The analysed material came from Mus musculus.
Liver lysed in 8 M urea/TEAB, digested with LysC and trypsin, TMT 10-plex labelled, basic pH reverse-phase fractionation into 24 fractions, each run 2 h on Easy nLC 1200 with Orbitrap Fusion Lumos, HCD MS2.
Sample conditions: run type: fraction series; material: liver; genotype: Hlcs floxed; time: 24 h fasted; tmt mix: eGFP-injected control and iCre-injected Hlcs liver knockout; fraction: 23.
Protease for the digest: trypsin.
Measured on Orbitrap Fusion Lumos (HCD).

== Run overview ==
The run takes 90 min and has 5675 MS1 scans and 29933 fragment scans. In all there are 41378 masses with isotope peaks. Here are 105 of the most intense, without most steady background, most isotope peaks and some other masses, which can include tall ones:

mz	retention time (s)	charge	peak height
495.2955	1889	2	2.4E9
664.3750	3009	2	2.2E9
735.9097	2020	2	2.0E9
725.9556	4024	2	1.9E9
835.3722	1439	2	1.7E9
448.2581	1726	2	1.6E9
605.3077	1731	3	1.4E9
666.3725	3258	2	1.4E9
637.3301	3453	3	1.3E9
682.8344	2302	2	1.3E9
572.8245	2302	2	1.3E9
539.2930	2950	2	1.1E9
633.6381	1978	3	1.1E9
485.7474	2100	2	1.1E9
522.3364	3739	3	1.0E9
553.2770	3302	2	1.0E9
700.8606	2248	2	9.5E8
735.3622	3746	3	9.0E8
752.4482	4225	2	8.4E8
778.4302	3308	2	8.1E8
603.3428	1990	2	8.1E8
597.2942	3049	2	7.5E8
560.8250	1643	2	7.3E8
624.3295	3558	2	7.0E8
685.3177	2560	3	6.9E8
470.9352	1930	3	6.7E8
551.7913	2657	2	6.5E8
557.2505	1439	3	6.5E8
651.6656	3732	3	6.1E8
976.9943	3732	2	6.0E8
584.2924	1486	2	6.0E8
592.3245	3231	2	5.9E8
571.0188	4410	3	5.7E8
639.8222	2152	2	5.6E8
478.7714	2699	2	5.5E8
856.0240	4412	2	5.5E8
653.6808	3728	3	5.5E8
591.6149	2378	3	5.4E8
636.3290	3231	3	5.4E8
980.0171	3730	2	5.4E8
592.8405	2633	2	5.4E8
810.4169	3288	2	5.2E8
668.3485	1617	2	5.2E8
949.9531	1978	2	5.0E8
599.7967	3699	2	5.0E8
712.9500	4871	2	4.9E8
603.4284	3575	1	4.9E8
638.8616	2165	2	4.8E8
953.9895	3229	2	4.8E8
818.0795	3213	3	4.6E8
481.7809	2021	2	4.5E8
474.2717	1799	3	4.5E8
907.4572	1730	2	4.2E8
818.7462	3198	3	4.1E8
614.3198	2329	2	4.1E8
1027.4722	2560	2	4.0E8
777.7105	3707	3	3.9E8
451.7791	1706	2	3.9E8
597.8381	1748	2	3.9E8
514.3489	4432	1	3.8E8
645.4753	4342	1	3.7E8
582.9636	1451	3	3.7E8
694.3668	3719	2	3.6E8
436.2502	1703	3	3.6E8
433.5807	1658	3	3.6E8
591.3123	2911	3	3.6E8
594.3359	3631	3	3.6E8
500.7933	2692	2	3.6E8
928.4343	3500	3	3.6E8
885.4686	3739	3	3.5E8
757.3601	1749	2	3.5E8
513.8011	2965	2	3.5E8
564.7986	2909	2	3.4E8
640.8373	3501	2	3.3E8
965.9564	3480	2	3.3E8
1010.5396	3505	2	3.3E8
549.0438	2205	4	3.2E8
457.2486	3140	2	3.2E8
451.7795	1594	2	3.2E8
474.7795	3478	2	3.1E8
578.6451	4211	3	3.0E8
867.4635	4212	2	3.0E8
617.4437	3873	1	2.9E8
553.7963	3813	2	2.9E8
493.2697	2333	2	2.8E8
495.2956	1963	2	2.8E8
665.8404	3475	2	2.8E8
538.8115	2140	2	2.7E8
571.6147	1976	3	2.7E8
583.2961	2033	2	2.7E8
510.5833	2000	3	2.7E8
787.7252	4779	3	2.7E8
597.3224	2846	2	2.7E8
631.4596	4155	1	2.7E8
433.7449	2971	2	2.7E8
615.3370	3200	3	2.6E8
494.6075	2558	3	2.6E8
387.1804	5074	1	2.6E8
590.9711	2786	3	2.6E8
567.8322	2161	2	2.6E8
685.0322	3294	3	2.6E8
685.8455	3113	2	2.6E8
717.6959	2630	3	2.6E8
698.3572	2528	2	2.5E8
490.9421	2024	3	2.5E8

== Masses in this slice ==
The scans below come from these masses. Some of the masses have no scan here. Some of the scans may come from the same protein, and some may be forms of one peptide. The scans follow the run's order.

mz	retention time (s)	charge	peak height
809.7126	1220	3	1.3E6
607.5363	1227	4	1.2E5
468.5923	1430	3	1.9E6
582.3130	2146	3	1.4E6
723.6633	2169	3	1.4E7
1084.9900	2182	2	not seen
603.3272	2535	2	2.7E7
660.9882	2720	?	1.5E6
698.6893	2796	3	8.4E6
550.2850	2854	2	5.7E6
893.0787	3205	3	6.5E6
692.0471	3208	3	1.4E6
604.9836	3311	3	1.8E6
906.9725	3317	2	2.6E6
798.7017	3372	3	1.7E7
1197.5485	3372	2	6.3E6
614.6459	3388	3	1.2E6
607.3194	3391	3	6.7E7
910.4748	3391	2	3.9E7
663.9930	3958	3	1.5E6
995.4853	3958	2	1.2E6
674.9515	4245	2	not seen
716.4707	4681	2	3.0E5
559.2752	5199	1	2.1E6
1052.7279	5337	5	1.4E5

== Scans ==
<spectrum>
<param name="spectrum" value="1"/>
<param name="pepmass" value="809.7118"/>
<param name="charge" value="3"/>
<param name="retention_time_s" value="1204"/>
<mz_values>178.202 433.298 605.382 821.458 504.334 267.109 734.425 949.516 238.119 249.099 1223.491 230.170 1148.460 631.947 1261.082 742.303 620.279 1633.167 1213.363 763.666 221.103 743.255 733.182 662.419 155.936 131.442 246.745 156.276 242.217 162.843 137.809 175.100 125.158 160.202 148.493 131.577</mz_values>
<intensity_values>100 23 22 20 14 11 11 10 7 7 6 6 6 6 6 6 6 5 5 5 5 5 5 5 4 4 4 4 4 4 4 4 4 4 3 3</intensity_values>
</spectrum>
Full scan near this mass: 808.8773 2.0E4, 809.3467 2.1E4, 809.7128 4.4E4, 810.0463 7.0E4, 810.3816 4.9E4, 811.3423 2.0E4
Marked peaks: 433.298 -> y2 +GK[TMT6plex], 504.334 -> y3 +A, 605.382 -> y4 +T, 734.425 -> y5 +E, 821.458 -> y6 +S, 949.516 -> y7 +Q, 267.109 -> b2 +EH, 620.279 -> b7, 1223.491 -> b14, 249.099 -> b2-H2O, 1148.460 -> b13-H2O, 230.170 -> whole tag
Rank 1: EHPAGGASGEDASGPGTQSETAGK[TMT6plex] (prob. 0.90)
Protein: Nuclear mitotic apparatus protein 1 (Numa1, E9Q7G0)

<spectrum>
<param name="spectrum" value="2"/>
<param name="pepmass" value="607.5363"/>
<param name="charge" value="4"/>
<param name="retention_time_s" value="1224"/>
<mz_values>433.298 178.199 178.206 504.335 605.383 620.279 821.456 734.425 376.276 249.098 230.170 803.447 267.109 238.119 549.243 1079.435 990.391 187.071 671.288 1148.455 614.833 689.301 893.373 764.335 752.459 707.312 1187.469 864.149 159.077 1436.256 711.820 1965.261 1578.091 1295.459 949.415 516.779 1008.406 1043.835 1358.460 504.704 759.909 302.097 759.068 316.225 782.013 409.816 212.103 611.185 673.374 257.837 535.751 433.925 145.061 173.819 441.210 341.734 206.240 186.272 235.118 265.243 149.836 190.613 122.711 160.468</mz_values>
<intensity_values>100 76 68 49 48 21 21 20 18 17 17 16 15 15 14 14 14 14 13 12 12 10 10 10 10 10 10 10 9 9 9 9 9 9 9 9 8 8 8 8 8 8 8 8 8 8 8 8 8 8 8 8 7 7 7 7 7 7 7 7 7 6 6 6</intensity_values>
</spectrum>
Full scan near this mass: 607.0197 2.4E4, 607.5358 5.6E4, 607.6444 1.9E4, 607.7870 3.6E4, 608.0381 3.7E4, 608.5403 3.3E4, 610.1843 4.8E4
The same neutral mass as scan 1, at another charge and at about the same time. Recurring here: that scan's b2, b7, y2, y3, y4, y5 and y6.
Marked peaks: 376.276 -> y1 +K[TMT6plex], 433.298 -> y2 +G, 504.335 -> y3 +A, 605.383 -> y4 +T, 734.425 -> y5 +E, 821.456 -> y6 +S, 267.109 -> b2 +EH, 549.243 -> b6, 620.279 -> b7 +A, 707.312 -> b8 +S, 764.335 -> b9 +G, 893.373 -> b10 +E, 1008.406 -> b11 +D, 504.704 -> b11^2, 1079.435 -> b12 +A, 803.447 -> y6-H2O, 516.779 -> y8-H2O^2, 249.098 -> b2-H2O, 689.301 -> b8-H2O, 990.391 -> b11-H2O, 1148.455 -> b13-H2O, 145.061 -> int(SG), 159.077 -> int(AS), 187.071 -> int(GE), 212.103 -> int(GPG), 235.118 -> int(HP), 302.097 -> int(GED), 441.210 -> int(PAGGAS), 230.170 -> whole tag
Rank 1: EHPAGGASGEDASGPGTQSETAGK[TMT6plex] (prob. 0.99)
Protein: Nuclear mitotic apparatus protein 1 (Numa1, E9Q7G0)

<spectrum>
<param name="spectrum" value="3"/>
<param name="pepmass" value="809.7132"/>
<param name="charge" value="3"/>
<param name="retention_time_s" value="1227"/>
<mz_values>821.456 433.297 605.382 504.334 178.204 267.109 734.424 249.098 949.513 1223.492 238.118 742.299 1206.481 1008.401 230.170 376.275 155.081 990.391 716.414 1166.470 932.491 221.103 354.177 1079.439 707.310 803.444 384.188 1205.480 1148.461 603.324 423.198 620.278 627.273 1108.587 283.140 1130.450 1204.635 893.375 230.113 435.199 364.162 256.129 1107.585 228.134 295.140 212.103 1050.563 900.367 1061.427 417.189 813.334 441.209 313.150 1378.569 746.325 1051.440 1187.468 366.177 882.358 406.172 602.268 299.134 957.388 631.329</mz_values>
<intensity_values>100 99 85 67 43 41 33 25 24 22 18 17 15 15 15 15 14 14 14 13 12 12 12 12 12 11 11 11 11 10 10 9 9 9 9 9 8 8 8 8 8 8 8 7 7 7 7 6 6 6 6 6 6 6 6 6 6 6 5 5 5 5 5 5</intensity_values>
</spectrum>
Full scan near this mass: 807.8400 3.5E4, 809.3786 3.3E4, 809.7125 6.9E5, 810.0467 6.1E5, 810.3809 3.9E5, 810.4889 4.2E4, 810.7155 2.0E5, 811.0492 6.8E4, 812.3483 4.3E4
Same neutral mass as scan 2, in a different charge state and at about the same time. The peaks in common include scan 2's b11, b12, y1, y2, y3, y4, y5 and y6.
Marked peaks: 376.275 -> y1 +K[TMT6plex], 433.297 -> y2 +G, 504.334 -> y3 +A, 605.382 -> y4 +T, 734.424 -> y5 +E, 821.456 -> y6 +S, 949.513 -> y7 +Q, 1050.563 -> y8 +T, 1107.585 -> y9 +G, 1204.635 -> y10 +P, 631.329 -> y11^2 +G, 267.109 -> b2 +EH, 364.162 -> b3 +P, 435.199 -> b4 +A, 620.278 -> b7 +GGA, 707.310 -> b8 +S, 893.375 -> b10 +GE, 1008.401 -> b11 +D, 1079.439 -> b12 +A, 1166.470 -> b13 +S, 1223.492 -> b14 +G, 716.414 -> y5-H2O, 803.444 -> y6-H2O, 932.491 -> y7-NH3, 249.098 -> b2-H2O, 417.189 -> b4-H2O, 602.268 -> b7-H2O, 746.325 -> b9-H2O, 990.391 -> b11-H2O, 1061.427 -> b12-H2O, 1148.461 -> b13-H2O, 1205.480 -> b14-H2O, 1051.440 -> a12, 155.081 -> int(GP), 212.103 -> int(GPG), 230.113 -> int(TQ), 238.118 -> int(PGT-H2O), 256.129 -> int(PGT), 283.140 -> int(PAGG), 299.134 -> int(SGPG), 313.150 -> int(ASGP), 354.177 -> int(PAGGA), 384.188 -> int(PGTQ), 441.209 -> int(PAGGAS), 230.170 -> whole tag, 1108.587 -> y9+i, 1206.481 -> b14-H2O+i
Rank 1: EHPAGGASGEDASGPGTQSETAGK[TMT6plex] (prob. 0.99)
Protein: Nuclear mitotic apparatus protein 1 (Numa1, E9Q7G0)

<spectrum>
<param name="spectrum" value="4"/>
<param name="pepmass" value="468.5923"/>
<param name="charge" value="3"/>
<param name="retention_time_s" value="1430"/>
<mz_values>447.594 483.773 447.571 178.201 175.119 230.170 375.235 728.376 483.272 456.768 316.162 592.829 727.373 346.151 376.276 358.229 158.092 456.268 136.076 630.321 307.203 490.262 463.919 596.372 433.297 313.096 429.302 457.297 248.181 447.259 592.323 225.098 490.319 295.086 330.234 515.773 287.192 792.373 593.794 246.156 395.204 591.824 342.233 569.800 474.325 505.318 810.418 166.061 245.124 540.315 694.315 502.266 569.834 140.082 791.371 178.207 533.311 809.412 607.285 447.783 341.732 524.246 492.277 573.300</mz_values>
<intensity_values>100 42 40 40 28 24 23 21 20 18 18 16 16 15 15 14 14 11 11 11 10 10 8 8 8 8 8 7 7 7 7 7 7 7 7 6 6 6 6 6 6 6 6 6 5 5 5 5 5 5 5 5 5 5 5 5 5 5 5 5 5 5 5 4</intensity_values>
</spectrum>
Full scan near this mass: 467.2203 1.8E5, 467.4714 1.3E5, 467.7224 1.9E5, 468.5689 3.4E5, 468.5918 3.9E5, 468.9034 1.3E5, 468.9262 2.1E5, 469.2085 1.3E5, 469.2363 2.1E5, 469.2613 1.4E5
Marked peaks: 175.119 -> y1 +R, 375.235 -> y3 +LS, 490.262 -> y4 +D, 694.315 -> y6 +GM[Oxidation], 791.371 -> y7 +P, 358.229 -> b1 +[TMT6plex]-Q, 457.297 -> b2 +V, 307.203 -> b3^2 +R, 158.092 -> y1-NH3, 245.124 -> y2-NH3, 573.300 -> y5-CH4SO, 630.321 -> y6-CH4SO, 727.373 -> y7-CH4SO, 596.372 -> b3-NH3, 330.234 -> a1, 429.302 -> a2, 447.259 -> prec-CH4SO^3, 230.170 -> whole tag
Rank 1: [TMT6plex]-QVRPGM[Oxidation]DLSR (prob. 0.99)
Protein: Oxysterol-binding protein-related protein 8 (Osbpl8, B9EJ86)

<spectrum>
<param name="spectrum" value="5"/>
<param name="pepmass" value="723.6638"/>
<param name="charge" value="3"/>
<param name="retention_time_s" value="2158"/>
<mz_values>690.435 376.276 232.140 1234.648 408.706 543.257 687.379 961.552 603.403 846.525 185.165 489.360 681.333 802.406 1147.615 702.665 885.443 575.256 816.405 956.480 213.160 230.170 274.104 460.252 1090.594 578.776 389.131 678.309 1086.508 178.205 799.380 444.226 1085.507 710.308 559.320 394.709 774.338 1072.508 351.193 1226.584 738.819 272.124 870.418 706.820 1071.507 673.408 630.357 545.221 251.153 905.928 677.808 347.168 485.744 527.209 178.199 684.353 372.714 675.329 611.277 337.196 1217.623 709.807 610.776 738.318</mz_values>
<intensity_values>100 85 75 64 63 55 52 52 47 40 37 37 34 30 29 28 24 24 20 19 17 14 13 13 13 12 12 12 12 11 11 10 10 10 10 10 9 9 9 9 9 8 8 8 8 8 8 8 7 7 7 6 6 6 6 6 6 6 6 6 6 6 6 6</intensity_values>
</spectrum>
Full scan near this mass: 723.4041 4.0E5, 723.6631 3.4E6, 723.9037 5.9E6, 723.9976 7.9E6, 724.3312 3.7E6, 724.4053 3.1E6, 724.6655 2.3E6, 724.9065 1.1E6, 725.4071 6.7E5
Marked peaks: 232.140 -> y2 +GR, 347.168 -> y3 +D, 460.252 -> y4 +L, 559.320 -> y5 +V, 630.357 -> y6 +A, 687.379 -> y7 +G, 802.406 -> y8 +D, 251.153 -> b2^2 +[TMT6plex]-RD, 351.193 -> b4^2 +AE, 816.405 -> b5 +D, 408.706 -> b5^2, 444.226 -> b6^2 +A, 575.256 -> b8^2 +M[Oxidation]D, 610.776 -> b9^2 +A, 885.443 -> y9-CH4SO, 956.480 -> y10-CH4SO, 1071.507 -> y11-CH4SO, 684.353 -> b4-NH3, 799.380 -> b5-NH3, 870.418 -> b6-NH3, 1085.507 -> b8-CH4SO, 230.170 -> whole tag, 611.277 -> b9^2+i, 1072.508 -> y11-CH4SO+i, 1086.508 -> b8-CH4SO+i
Rank 1: [TMT6plex]-RDAEDAM[Oxidation]DAM[Oxidation]DGAVLDGR (prob. 0.99)
Protein: Serine/arginine-rich splicing factor 2 (Srsf2, Q62093)

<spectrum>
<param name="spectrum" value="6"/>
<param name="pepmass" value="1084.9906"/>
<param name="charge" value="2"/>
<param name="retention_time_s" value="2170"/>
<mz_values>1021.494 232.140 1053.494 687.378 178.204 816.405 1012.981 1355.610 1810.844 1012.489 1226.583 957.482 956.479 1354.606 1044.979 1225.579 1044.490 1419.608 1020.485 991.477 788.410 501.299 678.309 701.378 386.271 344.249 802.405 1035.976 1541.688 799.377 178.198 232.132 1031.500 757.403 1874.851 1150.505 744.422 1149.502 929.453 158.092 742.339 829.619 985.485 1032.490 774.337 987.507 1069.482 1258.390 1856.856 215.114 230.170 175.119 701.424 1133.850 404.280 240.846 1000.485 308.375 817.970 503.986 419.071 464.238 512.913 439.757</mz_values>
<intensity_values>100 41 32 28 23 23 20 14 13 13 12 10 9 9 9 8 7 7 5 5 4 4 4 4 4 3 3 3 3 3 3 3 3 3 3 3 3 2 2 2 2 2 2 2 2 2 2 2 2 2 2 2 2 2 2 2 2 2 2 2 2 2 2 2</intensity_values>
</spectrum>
Same neutral mass as scan 5, in a different charge state and at about the same time. Recurring here: scan 5's b5, y2, y7 and y8.
Marked peaks: 175.119 -> y1 +R, 232.140 -> y2 +G, 687.378 -> y7, 802.405 -> y8 +D, 1020.485 -> y10 +AM[Oxidation], 386.271 -> b1 +[TMT6plex]-R, 501.299 -> b2 +D, 701.378 -> b4 +AE, 816.405 -> b5 +D, 1149.502 -> b8 +AM[Oxidation]D, 158.092 -> y1-NH3, 215.114 -> y2-NH3, 956.479 -> y10-CH4SO, 799.377 -> b5-NH3, 788.410 -> a5, 230.170 -> whole tag, 957.482 -> y10-CH4SO+i, 1150.505 -> b8+i
Rank 1: [TMT6plex]-RDAEDAM[Oxidation]DAM[Oxidation]DGAVLDGR (prob. 0.99)
Protein: Serine/arginine-rich splicing factor 2 (Srsf2, Q62093)

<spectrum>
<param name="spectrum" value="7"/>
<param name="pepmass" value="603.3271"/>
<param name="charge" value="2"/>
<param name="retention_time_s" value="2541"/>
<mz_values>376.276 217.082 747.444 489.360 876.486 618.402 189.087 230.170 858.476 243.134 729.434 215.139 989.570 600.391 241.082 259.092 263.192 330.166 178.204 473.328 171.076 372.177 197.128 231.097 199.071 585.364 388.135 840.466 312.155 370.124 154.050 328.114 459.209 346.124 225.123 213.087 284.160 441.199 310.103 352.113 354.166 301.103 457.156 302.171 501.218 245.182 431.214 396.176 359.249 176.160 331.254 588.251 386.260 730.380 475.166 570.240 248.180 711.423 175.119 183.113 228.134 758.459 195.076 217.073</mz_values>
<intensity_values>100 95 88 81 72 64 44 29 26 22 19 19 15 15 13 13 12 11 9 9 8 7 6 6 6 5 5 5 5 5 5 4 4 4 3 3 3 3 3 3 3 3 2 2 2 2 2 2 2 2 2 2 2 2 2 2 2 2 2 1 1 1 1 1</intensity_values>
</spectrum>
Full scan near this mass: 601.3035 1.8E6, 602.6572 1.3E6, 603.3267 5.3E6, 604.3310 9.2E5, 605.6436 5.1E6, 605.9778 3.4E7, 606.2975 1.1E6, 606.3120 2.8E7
Marked peaks: 376.276 -> y1 +K[TMT6plex], 489.360 -> y2 +L, 618.402 -> y3 +E, 747.444 -> y4 +E, 876.486 -> y5 +E, 989.570 -> y6 +I, 217.082 -> b2 +SE, 330.166 -> b3 +I, 459.209 -> b4 +E, 588.251 -> b5 +E, 359.249 -> y1-NH3, 600.391 -> y3-H2O, 729.434 -> y4-H2O, 858.476 -> y5-H2O, 199.071 -> b2-H2O, 312.155 -> b3-H2O, 441.199 -> b4-H2O, 570.240 -> b5-H2O, 189.087 -> a2, 302.171 -> a3, 431.214 -> a4, 215.139 -> int(EI-CO), 225.123 -> int(EI-H2O), 231.097 -> int(EE-CO), 241.082 -> int(EE-H2O), 243.134 -> int(EI), 259.092 -> int(EE), 354.166 -> int(EIE-H2O), 370.124 -> int(EEE-H2O), 372.177 -> int(EIE), 388.135 -> int(EEE), 501.218 -> int(EIEE), 230.170 -> whole tag
Rank 1: SEIEEELK[TMT6plex] (prob. 0.50); SELEEELK[TMT6plex] (prob. 0.50)
Mass alone cannot separate the I and L versions.
Protein: Tropomyosin alpha-3 chain (Tpm3, P21107) (or a close relative)

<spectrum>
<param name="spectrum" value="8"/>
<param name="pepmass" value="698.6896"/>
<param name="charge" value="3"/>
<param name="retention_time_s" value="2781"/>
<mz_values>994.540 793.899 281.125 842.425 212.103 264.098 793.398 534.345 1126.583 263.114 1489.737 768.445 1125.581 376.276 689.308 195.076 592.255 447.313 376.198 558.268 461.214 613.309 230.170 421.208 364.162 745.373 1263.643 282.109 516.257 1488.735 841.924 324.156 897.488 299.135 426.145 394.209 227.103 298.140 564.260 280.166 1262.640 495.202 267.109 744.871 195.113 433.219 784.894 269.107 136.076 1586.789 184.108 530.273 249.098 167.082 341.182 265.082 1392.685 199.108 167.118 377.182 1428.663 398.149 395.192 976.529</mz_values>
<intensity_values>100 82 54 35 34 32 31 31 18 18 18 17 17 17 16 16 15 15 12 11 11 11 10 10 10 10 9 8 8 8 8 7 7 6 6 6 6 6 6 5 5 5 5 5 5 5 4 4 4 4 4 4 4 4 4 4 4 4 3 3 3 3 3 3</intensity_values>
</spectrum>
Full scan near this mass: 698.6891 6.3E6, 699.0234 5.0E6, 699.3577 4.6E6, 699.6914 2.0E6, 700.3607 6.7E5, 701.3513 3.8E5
Marked peaks: 376.276 -> y1 +K[TMT6plex], 447.313 -> y2 +A, 534.345 -> y3 +S, 768.445 -> y5 +AY, 897.488 -> y6 +E, 994.540 -> y7 +P, 1125.581 -> y8 +M, 1262.640 -> y9 +H, 1488.735 -> y11 +PE, 744.871 -> y11^2, 793.398 -> y12^2 +P, 841.924 -> y13^2 +P, 212.103 -> b2 +NP, 299.135 -> b3 +S, 976.529 -> y7-H2O, 195.076 -> b2-NH3, 281.125 -> b3-H2O, 282.109 -> b3-NH3, 394.209 -> b4-H2O, 395.192 -> b4-NH3, 184.108 -> a2, 167.118 -> int(PP-CO), 195.113 -> int(PP), 199.108 -> int(PE-CO), 227.103 -> int(PE), 249.098 -> int(EH-H2O), 267.109 -> int(EH), 269.107 -> int(HM), 298.140 -> int(PEA), 324.156 -> int(PPE), 364.162 -> int(PEH), 398.149 -> int(EHM), 421.208 -> int(PPPE), 461.214 -> int(PPEH), 495.202 -> int(PEHM), 558.268 -> int(PPPEH), 592.255 -> int(PPEHM), 689.308 -> int(PPPEHM), 136.076 -> immonium Y, 230.170 -> whole tag, 1126.583 -> y8+i
Rank 1: NPSLPPPEHMPEAYSAK[TMT6plex] (prob. 0.99)
Protein: Dihydropyrimidine dehydrogenase [NADP(+)] (Dpyd, Q8CHR6)

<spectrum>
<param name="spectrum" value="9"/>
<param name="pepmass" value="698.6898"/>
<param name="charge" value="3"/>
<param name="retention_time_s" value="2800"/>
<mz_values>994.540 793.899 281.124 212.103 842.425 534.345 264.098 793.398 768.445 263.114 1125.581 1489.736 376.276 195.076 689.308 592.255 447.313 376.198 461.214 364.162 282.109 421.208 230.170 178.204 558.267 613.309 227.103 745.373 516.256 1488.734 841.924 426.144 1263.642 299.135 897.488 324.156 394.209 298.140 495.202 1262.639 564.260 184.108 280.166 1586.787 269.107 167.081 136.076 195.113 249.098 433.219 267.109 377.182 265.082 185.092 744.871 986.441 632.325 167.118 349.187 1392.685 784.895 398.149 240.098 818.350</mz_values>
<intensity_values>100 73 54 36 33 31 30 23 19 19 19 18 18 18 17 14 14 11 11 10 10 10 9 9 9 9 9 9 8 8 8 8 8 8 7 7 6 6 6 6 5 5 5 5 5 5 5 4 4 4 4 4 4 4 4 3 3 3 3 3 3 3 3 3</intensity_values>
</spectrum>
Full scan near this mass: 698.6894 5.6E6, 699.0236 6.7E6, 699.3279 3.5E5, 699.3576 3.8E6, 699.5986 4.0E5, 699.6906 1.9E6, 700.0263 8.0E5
The same precursor as scan 8 and at about the same time. The peaks in common include scan 8's y6, y7, y8, y9, y11, y11^2, y12^2 and y13^2.
Marked peaks: 376.276 -> y1 +K[TMT6plex], 447.313 -> y2 +A, 534.345 -> y3 +S, 768.445 -> y5 +AY, 897.488 -> y6 +E, 994.540 -> y7 +P, 1125.581 -> y8 +M, 1262.639 -> y9 +H, 1488.734 -> y11 +PE, 744.871 -> y11^2, 793.398 -> y12^2 +P, 841.924 -> y13^2 +P, 212.103 -> b2 +NP, 299.135 -> b3 +S, 195.076 -> b2-NH3, 281.124 -> b3-H2O, 282.109 -> b3-NH3, 394.209 -> b4-H2O, 184.108 -> a2, 167.081 -> int(PS-H2O), 167.118 -> int(PP-CO), 185.092 -> int(PS), 195.113 -> int(PP), 227.103 -> int(PE), 249.098 -> int(EH-H2O), 267.109 -> int(EH), 269.107 -> int(HM), 298.140 -> int(PEA), 324.156 -> int(PPE), 364.162 -> int(PEH), 398.149 -> int(EHM), 421.208 -> int(PPPE), 461.214 -> int(PPEH), 495.202 -> int(PEHM), 558.267 -> int(PPPEH), 592.255 -> int(PPEHM), 689.308 -> int(PPPEHM), 136.076 -> immonium Y, 230.170 -> whole tag, 1263.642 -> y9+i
Rank 1: NPSLPPPEHMPEAYSAK[TMT6plex] (prob. 0.99)
Protein: Dihydropyrimidine dehydrogenase [NADP(+)] (Dpyd, Q8CHR6)

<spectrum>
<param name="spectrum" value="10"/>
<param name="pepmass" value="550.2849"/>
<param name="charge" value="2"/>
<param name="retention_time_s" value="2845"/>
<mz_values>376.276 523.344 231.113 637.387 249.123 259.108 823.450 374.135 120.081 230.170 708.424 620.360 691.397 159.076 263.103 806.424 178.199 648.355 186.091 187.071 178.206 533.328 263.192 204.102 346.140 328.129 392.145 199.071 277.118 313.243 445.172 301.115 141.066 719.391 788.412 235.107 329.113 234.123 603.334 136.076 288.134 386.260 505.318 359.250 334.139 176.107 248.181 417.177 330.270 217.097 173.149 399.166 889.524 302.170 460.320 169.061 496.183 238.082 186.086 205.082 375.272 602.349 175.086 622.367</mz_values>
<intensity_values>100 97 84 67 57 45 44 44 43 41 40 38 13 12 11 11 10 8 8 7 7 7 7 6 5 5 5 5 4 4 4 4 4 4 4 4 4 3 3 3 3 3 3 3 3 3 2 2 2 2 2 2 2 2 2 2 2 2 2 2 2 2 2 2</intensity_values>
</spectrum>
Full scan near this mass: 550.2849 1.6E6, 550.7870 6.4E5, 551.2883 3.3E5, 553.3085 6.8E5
Marked peaks: 376.276 -> y1 +K[TMT6plex], 523.344 -> y2 +F, 637.387 -> y3 +N, 708.424 -> y4 +A, 823.450 -> y5 +D, 277.118 -> b2 +EF, 392.145 -> b3 +D, 359.250 -> y1-NH3, 620.360 -> y3-NH3, 691.397 -> y4-NH3, 806.424 -> y5-NH3, 259.108 -> b2-H2O, 374.135 -> b3-H2O, 445.172 -> b4-H2O, 249.123 -> a2, 159.076 -> int(DA-CO), 186.086 -> int(AN), 187.071 -> int(DA), 235.107 -> int(FD-CO), 263.103 -> int(FD), 301.115 -> int(DAN), 334.139 -> int(FDA), 120.081 -> immonium F, 230.170 -> whole tag
Rank 1: EFDANFK[TMT6plex] (prob. 0.98)
Protein: Large ribosomal subunit protein mL45 (Mrpl45, Q9D0Q7)

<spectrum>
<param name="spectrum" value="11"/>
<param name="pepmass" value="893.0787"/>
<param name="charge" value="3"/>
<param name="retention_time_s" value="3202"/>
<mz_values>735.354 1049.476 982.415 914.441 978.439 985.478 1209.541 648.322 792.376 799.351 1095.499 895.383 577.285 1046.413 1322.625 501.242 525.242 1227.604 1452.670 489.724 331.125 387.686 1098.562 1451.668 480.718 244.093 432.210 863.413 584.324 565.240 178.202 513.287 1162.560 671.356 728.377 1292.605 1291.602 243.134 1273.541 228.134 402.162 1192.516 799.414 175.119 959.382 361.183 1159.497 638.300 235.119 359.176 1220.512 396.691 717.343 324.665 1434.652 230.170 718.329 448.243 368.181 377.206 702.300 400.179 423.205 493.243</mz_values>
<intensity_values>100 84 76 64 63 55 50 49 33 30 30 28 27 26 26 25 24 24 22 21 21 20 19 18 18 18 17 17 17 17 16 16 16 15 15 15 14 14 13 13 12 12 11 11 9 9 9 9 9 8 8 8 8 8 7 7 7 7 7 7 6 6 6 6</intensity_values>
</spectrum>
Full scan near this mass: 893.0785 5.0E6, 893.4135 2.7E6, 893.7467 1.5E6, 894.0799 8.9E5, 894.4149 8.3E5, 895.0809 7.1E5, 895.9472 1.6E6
Marked peaks: 175.119 -> y1 +R, 361.183 -> y3 +GE, 565.240 -> y5 +GM[Oxidation], 702.300 -> y6 +H, 799.351 -> y7 +P, 400.179 -> y7^2, 959.382 -> y8 +C[Carbamidomethyl], 1046.413 -> y9 +S, 1159.497 -> y10 +L, 1273.541 -> y11 +N, 377.206 -> b1 +[TMT6plex]-M[Oxidation], 448.243 -> b2 +A, 577.285 -> b3 +E, 648.322 -> b4 +A, 735.354 -> b5 +S, 792.376 -> b6 +G, 863.413 -> b7 +A, 978.439 -> b8 +D, 1049.476 -> b9 +A, 1162.560 -> b10 +L, 1291.602 -> b11 +E, 501.242 -> y5-CH4SO, 638.300 -> y6-CH4SO, 368.181 -> y7-CH4SO^2, 895.383 -> y8-CH4SO, 982.415 -> y9-CH4SO, 1095.499 -> y10-CH4SO, 1209.541 -> y11-CH4SO, 1322.625 -> y12-CH4SO, 1451.668 -> y13-CH4SO, 513.287 -> b3-CH4SO, 584.324 -> b4-CH4SO, 671.356 -> b5-CH4SO, 717.343 -> b5-H2O, 728.377 -> b6-CH4SO, 799.414 -> b7-CH4SO, 914.441 -> b8-CH4SO, 985.478 -> b9-CH4SO, 1098.562 -> b10-CH4SO, 1227.604 -> b11-CH4SO, 228.134 -> int(LN), 235.119 -> int(PH), 243.134 -> int(LE), 244.093 -> int(GAD), 331.125 -> int(SGAD), 230.170 -> whole tag, 1292.605 -> b11+i, 1452.670 -> y13-CH4SO+i
Rank 1: [TMT6plex]-M[Oxidation]AEASGADALELNLSC[Carbamidomethyl]PHGM[Oxidation]GER (prob. 0.99)
Protein: Dihydropyrimidine dehydrogenase [NADP(+)] (Dpyd, Q8CHR6)

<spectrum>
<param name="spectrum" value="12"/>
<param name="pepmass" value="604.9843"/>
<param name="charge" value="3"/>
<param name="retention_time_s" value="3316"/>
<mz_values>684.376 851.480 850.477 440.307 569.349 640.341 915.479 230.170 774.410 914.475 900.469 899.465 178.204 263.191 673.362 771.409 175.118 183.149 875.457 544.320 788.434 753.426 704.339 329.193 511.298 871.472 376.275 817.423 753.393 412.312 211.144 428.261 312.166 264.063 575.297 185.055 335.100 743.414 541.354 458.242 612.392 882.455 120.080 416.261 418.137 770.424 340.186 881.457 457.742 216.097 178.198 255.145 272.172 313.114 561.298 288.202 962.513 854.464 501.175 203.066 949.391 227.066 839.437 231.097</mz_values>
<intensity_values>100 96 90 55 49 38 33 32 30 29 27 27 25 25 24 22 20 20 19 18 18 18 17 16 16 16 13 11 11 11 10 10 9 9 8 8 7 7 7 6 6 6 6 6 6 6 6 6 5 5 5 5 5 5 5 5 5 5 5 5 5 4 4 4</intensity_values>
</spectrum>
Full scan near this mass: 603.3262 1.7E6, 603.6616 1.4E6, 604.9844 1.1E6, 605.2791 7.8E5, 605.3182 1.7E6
Marked peaks: 175.118 -> y1 +R, 272.172 -> y2 +P, 329.193 -> y3 +G, 428.261 -> y4 +V, 575.297 -> y5 +M[Oxidation], 704.339 -> y6 +E, 817.423 -> y7 +L, 914.475 -> y8 +P, 457.742 -> y8^2, 440.307 -> b2 +[TMT6plex]-PL, 569.349 -> b3 +E, 684.376 -> b4 +D, 771.409 -> b5 +S, 899.465 -> b6 +Q, 255.145 -> y2-NH3, 312.166 -> y3-NH3, 511.298 -> y5-CH4SO, 640.341 -> y6-CH4SO, 753.426 -> y7-CH4SO, 850.477 -> y8-CH4SO, 753.393 -> b5-H2O, 881.457 -> b6-H2O, 412.312 -> a2, 541.354 -> a3, 743.414 -> a5, 871.472 -> a6, 340.186 -> int(PLE), 230.170 -> whole tag, 458.242 -> y8^2+i, 851.480 -> y8-CH4SO+i, 882.455 -> b6-H2O+i, 900.469 -> b6+i, 915.479 -> y8+i
Rank 1: [TMT6plex]-PLEDSQPLEM[Oxidation]VGPR (prob. 0.99)
Protein: Inter-alpha-trypsin inhibitor heavy chain H1 (Itih1, Q61702)

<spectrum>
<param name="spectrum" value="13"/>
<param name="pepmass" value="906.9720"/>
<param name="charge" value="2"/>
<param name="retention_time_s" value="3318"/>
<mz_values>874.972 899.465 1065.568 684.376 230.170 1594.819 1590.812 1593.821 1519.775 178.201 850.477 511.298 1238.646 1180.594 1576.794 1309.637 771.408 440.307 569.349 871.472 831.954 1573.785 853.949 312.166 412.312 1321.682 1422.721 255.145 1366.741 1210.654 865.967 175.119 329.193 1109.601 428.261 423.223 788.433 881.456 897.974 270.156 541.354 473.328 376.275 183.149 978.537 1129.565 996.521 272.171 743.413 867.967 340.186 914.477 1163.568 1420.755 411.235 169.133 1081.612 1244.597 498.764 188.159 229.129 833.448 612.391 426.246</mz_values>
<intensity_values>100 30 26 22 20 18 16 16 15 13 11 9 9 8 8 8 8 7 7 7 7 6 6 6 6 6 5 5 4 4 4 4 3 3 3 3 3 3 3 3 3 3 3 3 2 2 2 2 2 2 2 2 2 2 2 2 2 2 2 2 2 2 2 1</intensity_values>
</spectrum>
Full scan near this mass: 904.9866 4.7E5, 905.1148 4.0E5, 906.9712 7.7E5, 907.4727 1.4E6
The same neutral mass as scan 12, in a different charge state and at about the same time. Shared peaks include scan 12's b4, b5, b6, y1, y2, y3, y4 and y8.
Marked peaks: 175.119 -> y1 +R, 272.171 -> y2 +P, 329.193 -> y3 +G, 428.261 -> y4 +V, 914.477 -> y8, 1129.565 -> y10 +SQ, 1244.597 -> y11 +D, 440.307 -> b2 +[TMT6plex]-PL, 569.349 -> b3 +E, 684.376 -> b4 +D, 771.408 -> b5 +S, 899.465 -> b6 +Q, 996.521 -> b7 +P, 1109.601 -> b8 +L, 1238.646 -> b9 +E, 255.145 -> y2-NH3, 312.166 -> y3-NH3, 411.235 -> y4-NH3, 511.298 -> y5-CH4SO, 850.477 -> y8-CH4SO, 978.537 -> y9-CH4SO, 1065.568 -> y10-CH4SO, 1180.594 -> y11-CH4SO, 1309.637 -> y12-CH4SO, 1422.721 -> y13-CH4SO, 881.456 -> b6-H2O, 1321.682 -> b10-CH4SO, 1420.755 -> b11-CH4SO, 412.312 -> a2, 541.354 -> a3, 743.413 -> a5, 871.472 -> a6, 1081.612 -> a8, 1210.654 -> a9, 874.972 -> prec-CH4SO^2, 897.974 -> prec-H2O^2, 340.186 -> int(PLE), 230.170 -> whole tag
Rank 1: [TMT6plex]-PLEDSQPLEM[Oxidation]VGPR (prob. 0.99)
Protein: Inter-alpha-trypsin inhibitor heavy chain H1 (Itih1, Q61702)

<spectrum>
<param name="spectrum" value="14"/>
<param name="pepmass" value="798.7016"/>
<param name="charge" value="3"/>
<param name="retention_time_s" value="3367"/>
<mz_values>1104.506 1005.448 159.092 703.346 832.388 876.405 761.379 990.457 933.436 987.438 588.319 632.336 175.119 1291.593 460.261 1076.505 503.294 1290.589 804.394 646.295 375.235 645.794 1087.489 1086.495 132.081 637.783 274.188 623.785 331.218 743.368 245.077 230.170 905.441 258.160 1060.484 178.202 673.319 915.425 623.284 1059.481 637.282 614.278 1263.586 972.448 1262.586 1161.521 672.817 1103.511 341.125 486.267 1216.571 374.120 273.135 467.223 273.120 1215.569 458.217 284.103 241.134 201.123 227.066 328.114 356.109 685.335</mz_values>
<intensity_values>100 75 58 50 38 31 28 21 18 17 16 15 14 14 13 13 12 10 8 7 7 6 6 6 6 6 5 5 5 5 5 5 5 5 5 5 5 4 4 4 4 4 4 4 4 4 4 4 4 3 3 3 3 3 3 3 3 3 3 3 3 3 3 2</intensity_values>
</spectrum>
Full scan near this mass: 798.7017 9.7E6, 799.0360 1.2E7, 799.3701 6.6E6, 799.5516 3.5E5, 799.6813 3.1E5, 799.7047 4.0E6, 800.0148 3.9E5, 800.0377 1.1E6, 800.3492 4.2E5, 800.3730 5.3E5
Marked peaks: 175.119 -> y1 +R, 274.188 -> y2 +V, 375.235 -> y3 +T, 503.294 -> y4 +Q, 632.336 -> y5 +E, 761.379 -> y6 +E, 876.405 -> y7 +D, 1005.448 -> y8 +E, 331.218 -> b1 +[TMT6plex]-T, 460.261 -> b2 +E, 588.319 -> b3 +Q, 703.346 -> b4 +D, 832.388 -> b5 +E, 933.436 -> b6 +T, 990.457 -> b7 +G, 1104.506 -> b8 +N, 1290.589 -> b9 +W, 486.267 -> y4-NH3, 743.368 -> y6-H2O, 987.438 -> y8-H2O, 637.282 -> y10-NH3^2, 685.335 -> b4-H2O, 915.425 -> b6-H2O, 972.448 -> b7-H2O, 1086.495 -> b8-H2O, 804.394 -> a5, 905.441 -> a6, 1076.505 -> a8, 1262.586 -> a9, 201.123 -> int(TV), 227.066 -> int(DE-H2O), 245.077 -> int(DE), 273.120 -> int(TGN), 356.109 -> int(EDE-H2O), 374.120 -> int(EDE), 159.092 -> immonium W, 230.170 -> whole tag, 637.783 -> y10-NH3^2+i, 1087.489 -> b8-H2O+i, 1263.586 -> a9+i, 1291.593 -> b9+i
Rank 1: [TMT6plex]-TEQDETGNWVEDEEQTVR (prob. 0.99)
Protein: Dihydropyrimidine dehydrogenase [NADP(+)] (Dpyd, Q8CHR6)

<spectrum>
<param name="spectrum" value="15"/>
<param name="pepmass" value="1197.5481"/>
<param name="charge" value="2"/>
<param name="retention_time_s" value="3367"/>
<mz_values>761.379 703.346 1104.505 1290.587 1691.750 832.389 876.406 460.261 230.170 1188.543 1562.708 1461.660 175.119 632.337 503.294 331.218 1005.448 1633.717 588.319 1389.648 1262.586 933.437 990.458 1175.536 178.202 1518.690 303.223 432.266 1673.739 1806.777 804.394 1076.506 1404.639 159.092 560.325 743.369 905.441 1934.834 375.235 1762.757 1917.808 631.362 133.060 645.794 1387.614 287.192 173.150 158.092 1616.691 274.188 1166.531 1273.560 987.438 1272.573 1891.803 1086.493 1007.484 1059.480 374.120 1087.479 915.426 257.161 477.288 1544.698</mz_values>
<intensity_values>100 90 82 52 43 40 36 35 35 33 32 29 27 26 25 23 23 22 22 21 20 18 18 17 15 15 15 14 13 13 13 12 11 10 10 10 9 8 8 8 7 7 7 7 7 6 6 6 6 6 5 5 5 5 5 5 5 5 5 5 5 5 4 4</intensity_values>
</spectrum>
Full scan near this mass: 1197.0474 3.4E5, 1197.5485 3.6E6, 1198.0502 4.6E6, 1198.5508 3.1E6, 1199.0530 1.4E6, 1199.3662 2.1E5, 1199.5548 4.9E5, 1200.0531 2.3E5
Same neutral mass as scan 14, at another charge and at about the same time. Recurring here: scan 14's y1, y2, y3, y4, y5, y6, y7 and y8.
Marked peaks: 175.119 -> y1 +R, 274.188 -> y2 +V, 375.235 -> y3 +T, 503.294 -> y4 +Q, 632.337 -> y5 +E, 761.379 -> y6 +E, 876.406 -> y7 +D, 1005.448 -> y8 +E, 1404.639 -> y11 +NWV, 1461.660 -> y12 +G, 1562.708 -> y13 +T, 1691.750 -> y14 +E, 1806.777 -> y15 +D, 1934.834 -> y16 +Q, 331.218 -> b1 +[TMT6plex]-T, 460.261 -> b2 +E, 588.319 -> b3 +Q, 703.346 -> b4 +D, 832.389 -> b5 +E, 933.437 -> b6 +T, 990.458 -> b7 +G, 1104.505 -> b8 +N, 1290.587 -> b9 +W, 1389.648 -> b10 +V, 1518.690 -> b11 +E, 1633.717 -> b12 +D, 1762.757 -> b13 +E, 1891.803 -> b14 +E, 158.092 -> y1-NH3, 257.161 -> y2-NH3, 743.369 -> y6-H2O, 987.438 -> y8-H2O, 1387.614 -> y11-NH3, 1544.698 -> y13-H2O, 1673.739 -> y14-H2O, 1917.808 -> y16-NH3, 915.426 -> b6-H2O, 1086.493 -> b8-H2O, 1087.479 -> b8-NH3, 1272.573 -> b9-H2O, 1273.560 -> b9-NH3, 1616.691 -> b12-NH3, 303.223 -> a1, 432.266 -> a2, 560.325 -> a3, 804.394 -> a5, 905.441 -> a6, 1076.506 -> a8, 1262.586 -> a9, 1188.543 -> prec-H2O^2, 374.120 -> int(EDE), 159.092 -> immonium W, 230.170 -> whole tag
Rank 1: [TMT6plex]-TEQDETGNWVEDEEQTVR (prob. 0.99)
Protein: Dihydropyrimidine dehydrogenase [NADP(+)] (Dpyd, Q8CHR6)

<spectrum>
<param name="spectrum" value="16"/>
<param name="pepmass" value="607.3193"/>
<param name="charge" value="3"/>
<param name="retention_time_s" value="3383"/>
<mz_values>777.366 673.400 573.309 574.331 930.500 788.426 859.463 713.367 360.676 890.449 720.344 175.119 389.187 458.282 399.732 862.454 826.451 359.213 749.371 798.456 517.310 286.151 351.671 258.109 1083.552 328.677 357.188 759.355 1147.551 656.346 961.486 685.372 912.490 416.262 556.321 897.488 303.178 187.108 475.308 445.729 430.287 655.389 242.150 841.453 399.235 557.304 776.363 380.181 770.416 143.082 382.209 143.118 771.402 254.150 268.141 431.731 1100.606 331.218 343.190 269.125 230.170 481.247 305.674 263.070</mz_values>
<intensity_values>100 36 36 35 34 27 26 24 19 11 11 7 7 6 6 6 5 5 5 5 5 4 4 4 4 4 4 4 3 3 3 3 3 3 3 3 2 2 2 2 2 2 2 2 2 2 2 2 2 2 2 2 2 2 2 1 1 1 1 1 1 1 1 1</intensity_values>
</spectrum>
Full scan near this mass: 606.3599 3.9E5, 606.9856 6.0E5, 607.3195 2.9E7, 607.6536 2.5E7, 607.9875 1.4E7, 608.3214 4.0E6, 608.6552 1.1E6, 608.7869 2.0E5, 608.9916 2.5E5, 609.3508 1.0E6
Marked peaks: 175.119 -> y1 +R, 303.178 -> y2 +Q, 416.262 -> y3 +L, 517.310 -> y4 +T, 574.331 -> y5 +G, 673.400 -> y6 +V, 788.426 -> y7 +D, 859.463 -> y8 +A, 930.500 -> y9 +A, 1100.606 -> y11 +GL, 359.213 -> b1 +[TMT6plex]-E, 458.282 -> b2 +V, 573.309 -> b3 +D, 720.344 -> b4 +M[Oxidation], 777.366 -> b5 +G, 890.449 -> b6 +L, 961.486 -> b7 +A, 1147.551 -> b9 +AD, 286.151 -> y2-NH3, 399.235 -> y3-NH3, 556.321 -> y5-H2O, 557.304 -> y5-NH3, 655.389 -> y6-H2O, 770.416 -> y7-H2O, 771.402 -> y7-NH3, 841.453 -> y8-H2O, 912.490 -> y9-H2O, 656.346 -> b4-CH4SO, 713.367 -> b5-CH4SO, 759.355 -> b5-H2O, 826.451 -> b6-CH4SO, 897.488 -> b7-CH4SO, 1083.552 -> b9-CH4SO, 331.218 -> a1, 430.287 -> a2, 749.371 -> a5, 862.454 -> a6, 143.082 -> int(AA), 242.150 -> int(LQ), 258.109 -> int(AAD), 263.070 -> int(DM[Oxidation]), 389.187 -> int(M[Oxidation]GLA), 230.170 -> whole tag
Rank 1: [TMT6plex]-EVDM[Oxidation]GLAADVGTLQR (prob. 0.99)
Protein: Delta(3,5)-Delta(2,4)-dienoyl-CoA isomerase, mitochondrial (Ech1, O35459)

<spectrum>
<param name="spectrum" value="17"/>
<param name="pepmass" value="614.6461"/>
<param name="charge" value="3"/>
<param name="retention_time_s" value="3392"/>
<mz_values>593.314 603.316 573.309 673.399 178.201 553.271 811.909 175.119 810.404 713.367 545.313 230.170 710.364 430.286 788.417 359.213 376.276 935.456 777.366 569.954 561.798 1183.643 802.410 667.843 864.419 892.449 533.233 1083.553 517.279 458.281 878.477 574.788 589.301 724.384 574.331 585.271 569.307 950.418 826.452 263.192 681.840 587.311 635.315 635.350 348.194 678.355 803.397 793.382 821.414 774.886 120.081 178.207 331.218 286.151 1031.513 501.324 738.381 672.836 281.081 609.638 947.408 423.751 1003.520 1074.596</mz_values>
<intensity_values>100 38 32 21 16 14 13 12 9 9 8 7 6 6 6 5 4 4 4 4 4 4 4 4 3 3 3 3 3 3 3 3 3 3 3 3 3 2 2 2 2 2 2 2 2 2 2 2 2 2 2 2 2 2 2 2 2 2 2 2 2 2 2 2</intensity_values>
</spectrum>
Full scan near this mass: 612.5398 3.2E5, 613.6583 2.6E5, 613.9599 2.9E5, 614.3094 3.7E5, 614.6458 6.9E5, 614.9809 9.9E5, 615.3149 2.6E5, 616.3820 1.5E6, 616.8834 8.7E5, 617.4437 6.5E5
Compared with scan 16, this peptide measures about 21.98 Da heavier. Recurring here: scan 16's b1, b2, b3, b5, y1, y5 and y6. Shifted by that mass: that scan's y7 to 810.404.
Marked peaks: 175.119 -> y1 +R, 574.331 -> y5, 673.399 -> y6 +V, 810.404 -> y7 +D[Cation:Na], 561.798 -> y11^2, 635.315 -> y12^2 +M[Oxidation], 359.213 -> b1 +[TMT6plex]-E, 458.281 -> b2 +V, 573.309 -> b3 +D, 777.366 -> b5 +M[Oxidation]G, 286.151 -> y2-NH3, 793.382 -> y7-NH3, 864.419 -> y8-NH3, 935.456 -> y9-NH3, 603.316 -> y12-CH4SO^2, 713.367 -> b5-CH4SO, 826.452 -> b6-CH4SO, 331.218 -> a1, 430.286 -> a2, 545.313 -> a3, 593.314 -> prec-CH4SO^3, 230.170 -> whole tag
Rank 1: [TMT6plex]-EVDM[Oxidation]GLAADVGTLQR + a sodium ion in place of a proton (+21.982 Da) (site open) (prob. 0.90)
Protein: Delta(3,5)-Delta(2,4)-dienoyl-CoA isomerase, mitochondrial (Ech1, O35459)

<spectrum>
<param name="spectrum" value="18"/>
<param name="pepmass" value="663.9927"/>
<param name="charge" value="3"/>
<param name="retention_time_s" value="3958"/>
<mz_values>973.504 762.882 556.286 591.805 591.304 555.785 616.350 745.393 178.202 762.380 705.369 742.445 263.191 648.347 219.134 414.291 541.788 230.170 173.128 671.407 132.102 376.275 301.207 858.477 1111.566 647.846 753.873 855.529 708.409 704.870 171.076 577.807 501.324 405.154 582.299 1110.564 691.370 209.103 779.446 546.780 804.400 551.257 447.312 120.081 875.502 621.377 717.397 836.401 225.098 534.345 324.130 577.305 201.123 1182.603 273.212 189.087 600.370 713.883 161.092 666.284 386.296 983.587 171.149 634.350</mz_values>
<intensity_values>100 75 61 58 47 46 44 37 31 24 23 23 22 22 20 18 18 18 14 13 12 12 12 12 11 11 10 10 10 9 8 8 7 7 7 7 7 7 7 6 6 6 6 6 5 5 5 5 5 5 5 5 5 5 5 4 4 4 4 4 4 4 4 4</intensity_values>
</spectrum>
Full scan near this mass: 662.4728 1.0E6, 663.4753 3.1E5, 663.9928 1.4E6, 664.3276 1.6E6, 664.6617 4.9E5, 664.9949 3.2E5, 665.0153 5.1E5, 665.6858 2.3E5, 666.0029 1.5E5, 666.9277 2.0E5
Marked peaks: 132.102 -> y1 +I, 219.134 -> y2 +S, 301.207 -> b1 +[TMT6plex]-A, 414.291 -> b2 +I, 501.324 -> b3 +S, 616.350 -> b4 +D, 745.393 -> b5 +E, 858.477 -> b6 +L, 973.504 -> b7 +D, 1110.564 -> b8 +H, 555.785 -> b8^2, 591.304 -> b9^2 +A, 647.846 -> b10^2 +L, 704.870 -> b11^2 +N, 762.380 -> b12^2 +D, 201.123 -> y2-H2O, 546.780 -> b8-H2O^2, 582.299 -> b9-H2O^2, 753.873 -> b12-NH3^2, 273.212 -> a1, 386.296 -> a2, 717.397 -> a5, 161.092 -> int(TS-CO), 171.076 -> int(TS-H2O), 189.087 -> int(TS), 209.103 -> int(HA), 324.130 -> int(DHA), 230.170 -> whole tag, 556.286 -> b8^2+i, 591.805 -> b9^2+i
Rank 1: [TMT6plex]-AISDELDHALNDM[Oxidation]TSI (prob. 0.99)
Protein: Tropomyosin alpha-3 chain (Tpm3, P21107)

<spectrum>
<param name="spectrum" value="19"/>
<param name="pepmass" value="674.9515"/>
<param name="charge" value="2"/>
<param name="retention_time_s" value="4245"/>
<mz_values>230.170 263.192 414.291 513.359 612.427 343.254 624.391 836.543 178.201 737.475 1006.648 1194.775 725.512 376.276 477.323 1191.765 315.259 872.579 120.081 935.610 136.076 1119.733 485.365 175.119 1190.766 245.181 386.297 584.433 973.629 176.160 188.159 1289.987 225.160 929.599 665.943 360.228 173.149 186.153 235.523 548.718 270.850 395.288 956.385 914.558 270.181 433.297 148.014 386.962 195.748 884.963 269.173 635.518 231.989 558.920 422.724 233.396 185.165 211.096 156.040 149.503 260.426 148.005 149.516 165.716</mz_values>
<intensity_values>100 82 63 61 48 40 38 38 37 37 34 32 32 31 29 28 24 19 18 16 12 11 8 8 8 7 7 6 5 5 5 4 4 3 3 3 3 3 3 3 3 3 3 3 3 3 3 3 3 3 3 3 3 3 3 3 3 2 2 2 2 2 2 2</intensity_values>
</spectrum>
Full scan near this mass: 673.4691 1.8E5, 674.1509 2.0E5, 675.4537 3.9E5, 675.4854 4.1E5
Marked peaks: 376.276 -> y1 +K[TMT6plex], 477.323 -> y2 +T, 624.391 -> y3 +F, 737.475 -> y4 +L, 836.543 -> y5 +V, 935.610 -> y6 +V, 1006.648 -> y7 +A, 343.254 -> b1 +[TMT6plex]-L, 414.291 -> b2 +A, 513.359 -> b3 +V, 612.427 -> b4 +V, 725.512 -> b5 +L, 872.579 -> b6 +F, 973.629 -> b7 +T, 315.259 -> a1, 386.297 -> a2, 485.365 -> a3, 584.433 -> a4, 665.943 -> prec-H2O^2, 270.181 -> int(AVV), 360.228 -> int(VLF), 120.081 -> immonium F, 230.170 -> whole tag
Rank 1: [TMT6plex]-LAVVLFTK[TMT6plex] (prob. 0.99)
Protein: Retinol dehydrogenase 13 (Rdh13, Q8CEE7)

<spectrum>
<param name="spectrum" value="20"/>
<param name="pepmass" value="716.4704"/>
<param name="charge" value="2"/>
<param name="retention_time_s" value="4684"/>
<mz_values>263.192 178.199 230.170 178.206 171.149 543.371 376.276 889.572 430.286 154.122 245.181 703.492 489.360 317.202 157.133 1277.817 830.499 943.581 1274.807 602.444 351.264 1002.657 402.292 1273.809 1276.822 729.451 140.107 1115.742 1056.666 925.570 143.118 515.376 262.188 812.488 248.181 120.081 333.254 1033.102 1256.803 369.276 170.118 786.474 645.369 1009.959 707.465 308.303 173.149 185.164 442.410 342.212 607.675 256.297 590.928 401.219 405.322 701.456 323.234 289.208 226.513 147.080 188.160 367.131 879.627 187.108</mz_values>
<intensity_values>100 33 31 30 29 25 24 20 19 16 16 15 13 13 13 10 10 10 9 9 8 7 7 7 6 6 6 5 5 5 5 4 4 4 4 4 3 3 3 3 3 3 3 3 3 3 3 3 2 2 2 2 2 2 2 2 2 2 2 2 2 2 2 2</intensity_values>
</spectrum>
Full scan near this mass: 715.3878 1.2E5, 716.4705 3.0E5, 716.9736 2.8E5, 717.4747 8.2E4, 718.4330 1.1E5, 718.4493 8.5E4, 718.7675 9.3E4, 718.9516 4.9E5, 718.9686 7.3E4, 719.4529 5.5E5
Marked peaks: 376.276 -> y1 +K[TMT6plex], 489.360 -> y2 +L, 602.444 -> y3 +L, 703.492 -> y4 +T, 889.572 -> y5 +W, 1002.657 -> y6 +I, 1115.742 -> y7 +L, 317.202 -> b1 +[TMT6plex]-S, 430.286 -> b2 +L, 543.371 -> b3 +I, 729.451 -> b4 +W, 830.499 -> b5 +T, 943.581 -> b6 +L, 1056.666 -> b7 +L, 812.488 -> b5-H2O, 925.570 -> b6-H2O, 289.208 -> a1, 402.292 -> a2, 515.376 -> a3, 701.456 -> a4, 707.465 -> prec-H2O^2, 401.219 -> int(IWT), 230.170 -> whole tag
Rank 1: [TMT6plex]-SLIWTLLK[TMT6plex] (prob. 0.99)
Protein: Oxysterol-binding protein-related protein 8 (Osbpl8, B9EJ86)

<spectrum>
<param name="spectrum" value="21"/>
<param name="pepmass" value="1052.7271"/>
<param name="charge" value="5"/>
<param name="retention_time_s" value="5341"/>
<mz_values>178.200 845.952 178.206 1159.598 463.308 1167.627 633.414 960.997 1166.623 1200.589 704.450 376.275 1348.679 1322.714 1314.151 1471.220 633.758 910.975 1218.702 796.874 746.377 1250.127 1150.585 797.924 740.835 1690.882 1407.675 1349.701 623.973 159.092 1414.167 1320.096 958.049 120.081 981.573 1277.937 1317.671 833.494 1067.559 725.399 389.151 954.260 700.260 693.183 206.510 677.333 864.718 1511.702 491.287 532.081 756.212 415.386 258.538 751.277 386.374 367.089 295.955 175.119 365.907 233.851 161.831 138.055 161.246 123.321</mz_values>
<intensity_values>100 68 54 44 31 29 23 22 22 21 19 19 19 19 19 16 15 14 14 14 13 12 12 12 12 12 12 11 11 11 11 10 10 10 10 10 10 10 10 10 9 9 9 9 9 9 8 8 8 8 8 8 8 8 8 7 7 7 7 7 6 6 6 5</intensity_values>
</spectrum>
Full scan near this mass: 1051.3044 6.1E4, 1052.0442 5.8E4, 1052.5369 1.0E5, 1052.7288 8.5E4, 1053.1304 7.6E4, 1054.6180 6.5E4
Marked peaks: nothing assigned
Rank 1: not identified

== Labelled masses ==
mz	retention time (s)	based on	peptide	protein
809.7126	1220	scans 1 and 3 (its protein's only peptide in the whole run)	EHPAGGASGEDASGPGTQSETAGK[TMT6plex]	Numa1 (rests on one peptide)
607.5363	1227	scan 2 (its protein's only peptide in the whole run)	EHPAGGASGEDASGPGTQSETAGK[TMT6plex]	Numa1 (rests on one peptide)
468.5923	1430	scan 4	[TMT6plex]-QVRPGM[Oxidation]DLSR	Osbpl8
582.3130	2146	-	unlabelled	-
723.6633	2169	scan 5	[TMT6plex]-RDAEDAM[Oxidation]DAM[Oxidation]DGAVLDGR	Srsf2
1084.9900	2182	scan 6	[TMT6plex]-RDAEDAM[Oxidation]DAM[Oxidation]DGAVLDGR	Srsf2
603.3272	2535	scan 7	SEIEEELK[TMT6plex] (I or L uncertain)	Tpm3 (or a close relative)
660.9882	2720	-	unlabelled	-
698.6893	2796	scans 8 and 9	NPSLPPPEHMPEAYSAK[TMT6plex]	Dpyd
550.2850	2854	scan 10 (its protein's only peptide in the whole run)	EFDANFK[TMT6plex]	Mrpl45 (rests on one peptide)
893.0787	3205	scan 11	[TMT6plex]-M[Oxidation]AEASGADALELNLSC[Carbamidomethyl]PHGM[Oxidation]GER	Dpyd
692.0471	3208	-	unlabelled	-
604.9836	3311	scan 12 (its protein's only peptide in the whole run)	[TMT6plex]-PLEDSQPLEM[Oxidation]VGPR	Itih1 (rests on one peptide)
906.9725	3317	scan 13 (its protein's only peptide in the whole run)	[TMT6plex]-PLEDSQPLEM[Oxidation]VGPR	Itih1 (rests on one peptide)
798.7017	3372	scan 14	[TMT6plex]-TEQDETGNWVEDEEQTVR	Dpyd
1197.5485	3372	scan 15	[TMT6plex]-TEQDETGNWVEDEEQTVR	Dpyd
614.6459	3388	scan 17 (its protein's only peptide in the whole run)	[TMT6plex]-EVDM[Oxidation]GLAADVGTLQR, carrying a sodium ion in place of a proton (+21.982 Da) at an undetermined site	Ech1 (rests on one peptide)
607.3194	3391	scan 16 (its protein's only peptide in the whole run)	[TMT6plex]-EVDM[Oxidation]GLAADVGTLQR	Ech1 (rests on one peptide)
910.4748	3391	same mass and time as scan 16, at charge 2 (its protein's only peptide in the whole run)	[TMT6plex]-EVDM[Oxidation]GLAADVGTLQR	Ech1 (rests on one peptide)
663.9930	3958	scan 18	[TMT6plex]-AISDELDHALNDM[Oxidation]TSI	Tpm3
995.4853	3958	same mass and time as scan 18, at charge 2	[TMT6plex]-AISDELDHALNDM[Oxidation]TSI	Tpm3
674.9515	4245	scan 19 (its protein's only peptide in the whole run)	[TMT6plex]-LAVVLFTK[TMT6plex]	Rdh13 (rests on one peptide)
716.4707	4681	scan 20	[TMT6plex]-SLIWTLLK[TMT6plex]	Osbpl8
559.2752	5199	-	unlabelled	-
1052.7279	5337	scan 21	unlabelled	-

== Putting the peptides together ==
- Scans 4 and 20: 2 peptides of Oxysterol-binding protein-related protein 8 (Osbpl8, B9EJ86). These scans cover residues 405-422 of its 889 residues.
- Scans 7 and 18: 2 peptides of Tropomyosin alpha-3 chain (Tpm3, P21107). These scans cover residues 192-199 and 270-285 of its 285 residues. 1 of the peptides could also come from a close relative.
- Scans 8, 9, 11, 14 and 15: 3 peptides of Dihydropyrimidine dehydrogenase [NADP(+)] (Dpyd, Q8CHR6). These scans cover residues 173-189, 411-428 and 656-678 of its 1025 residues.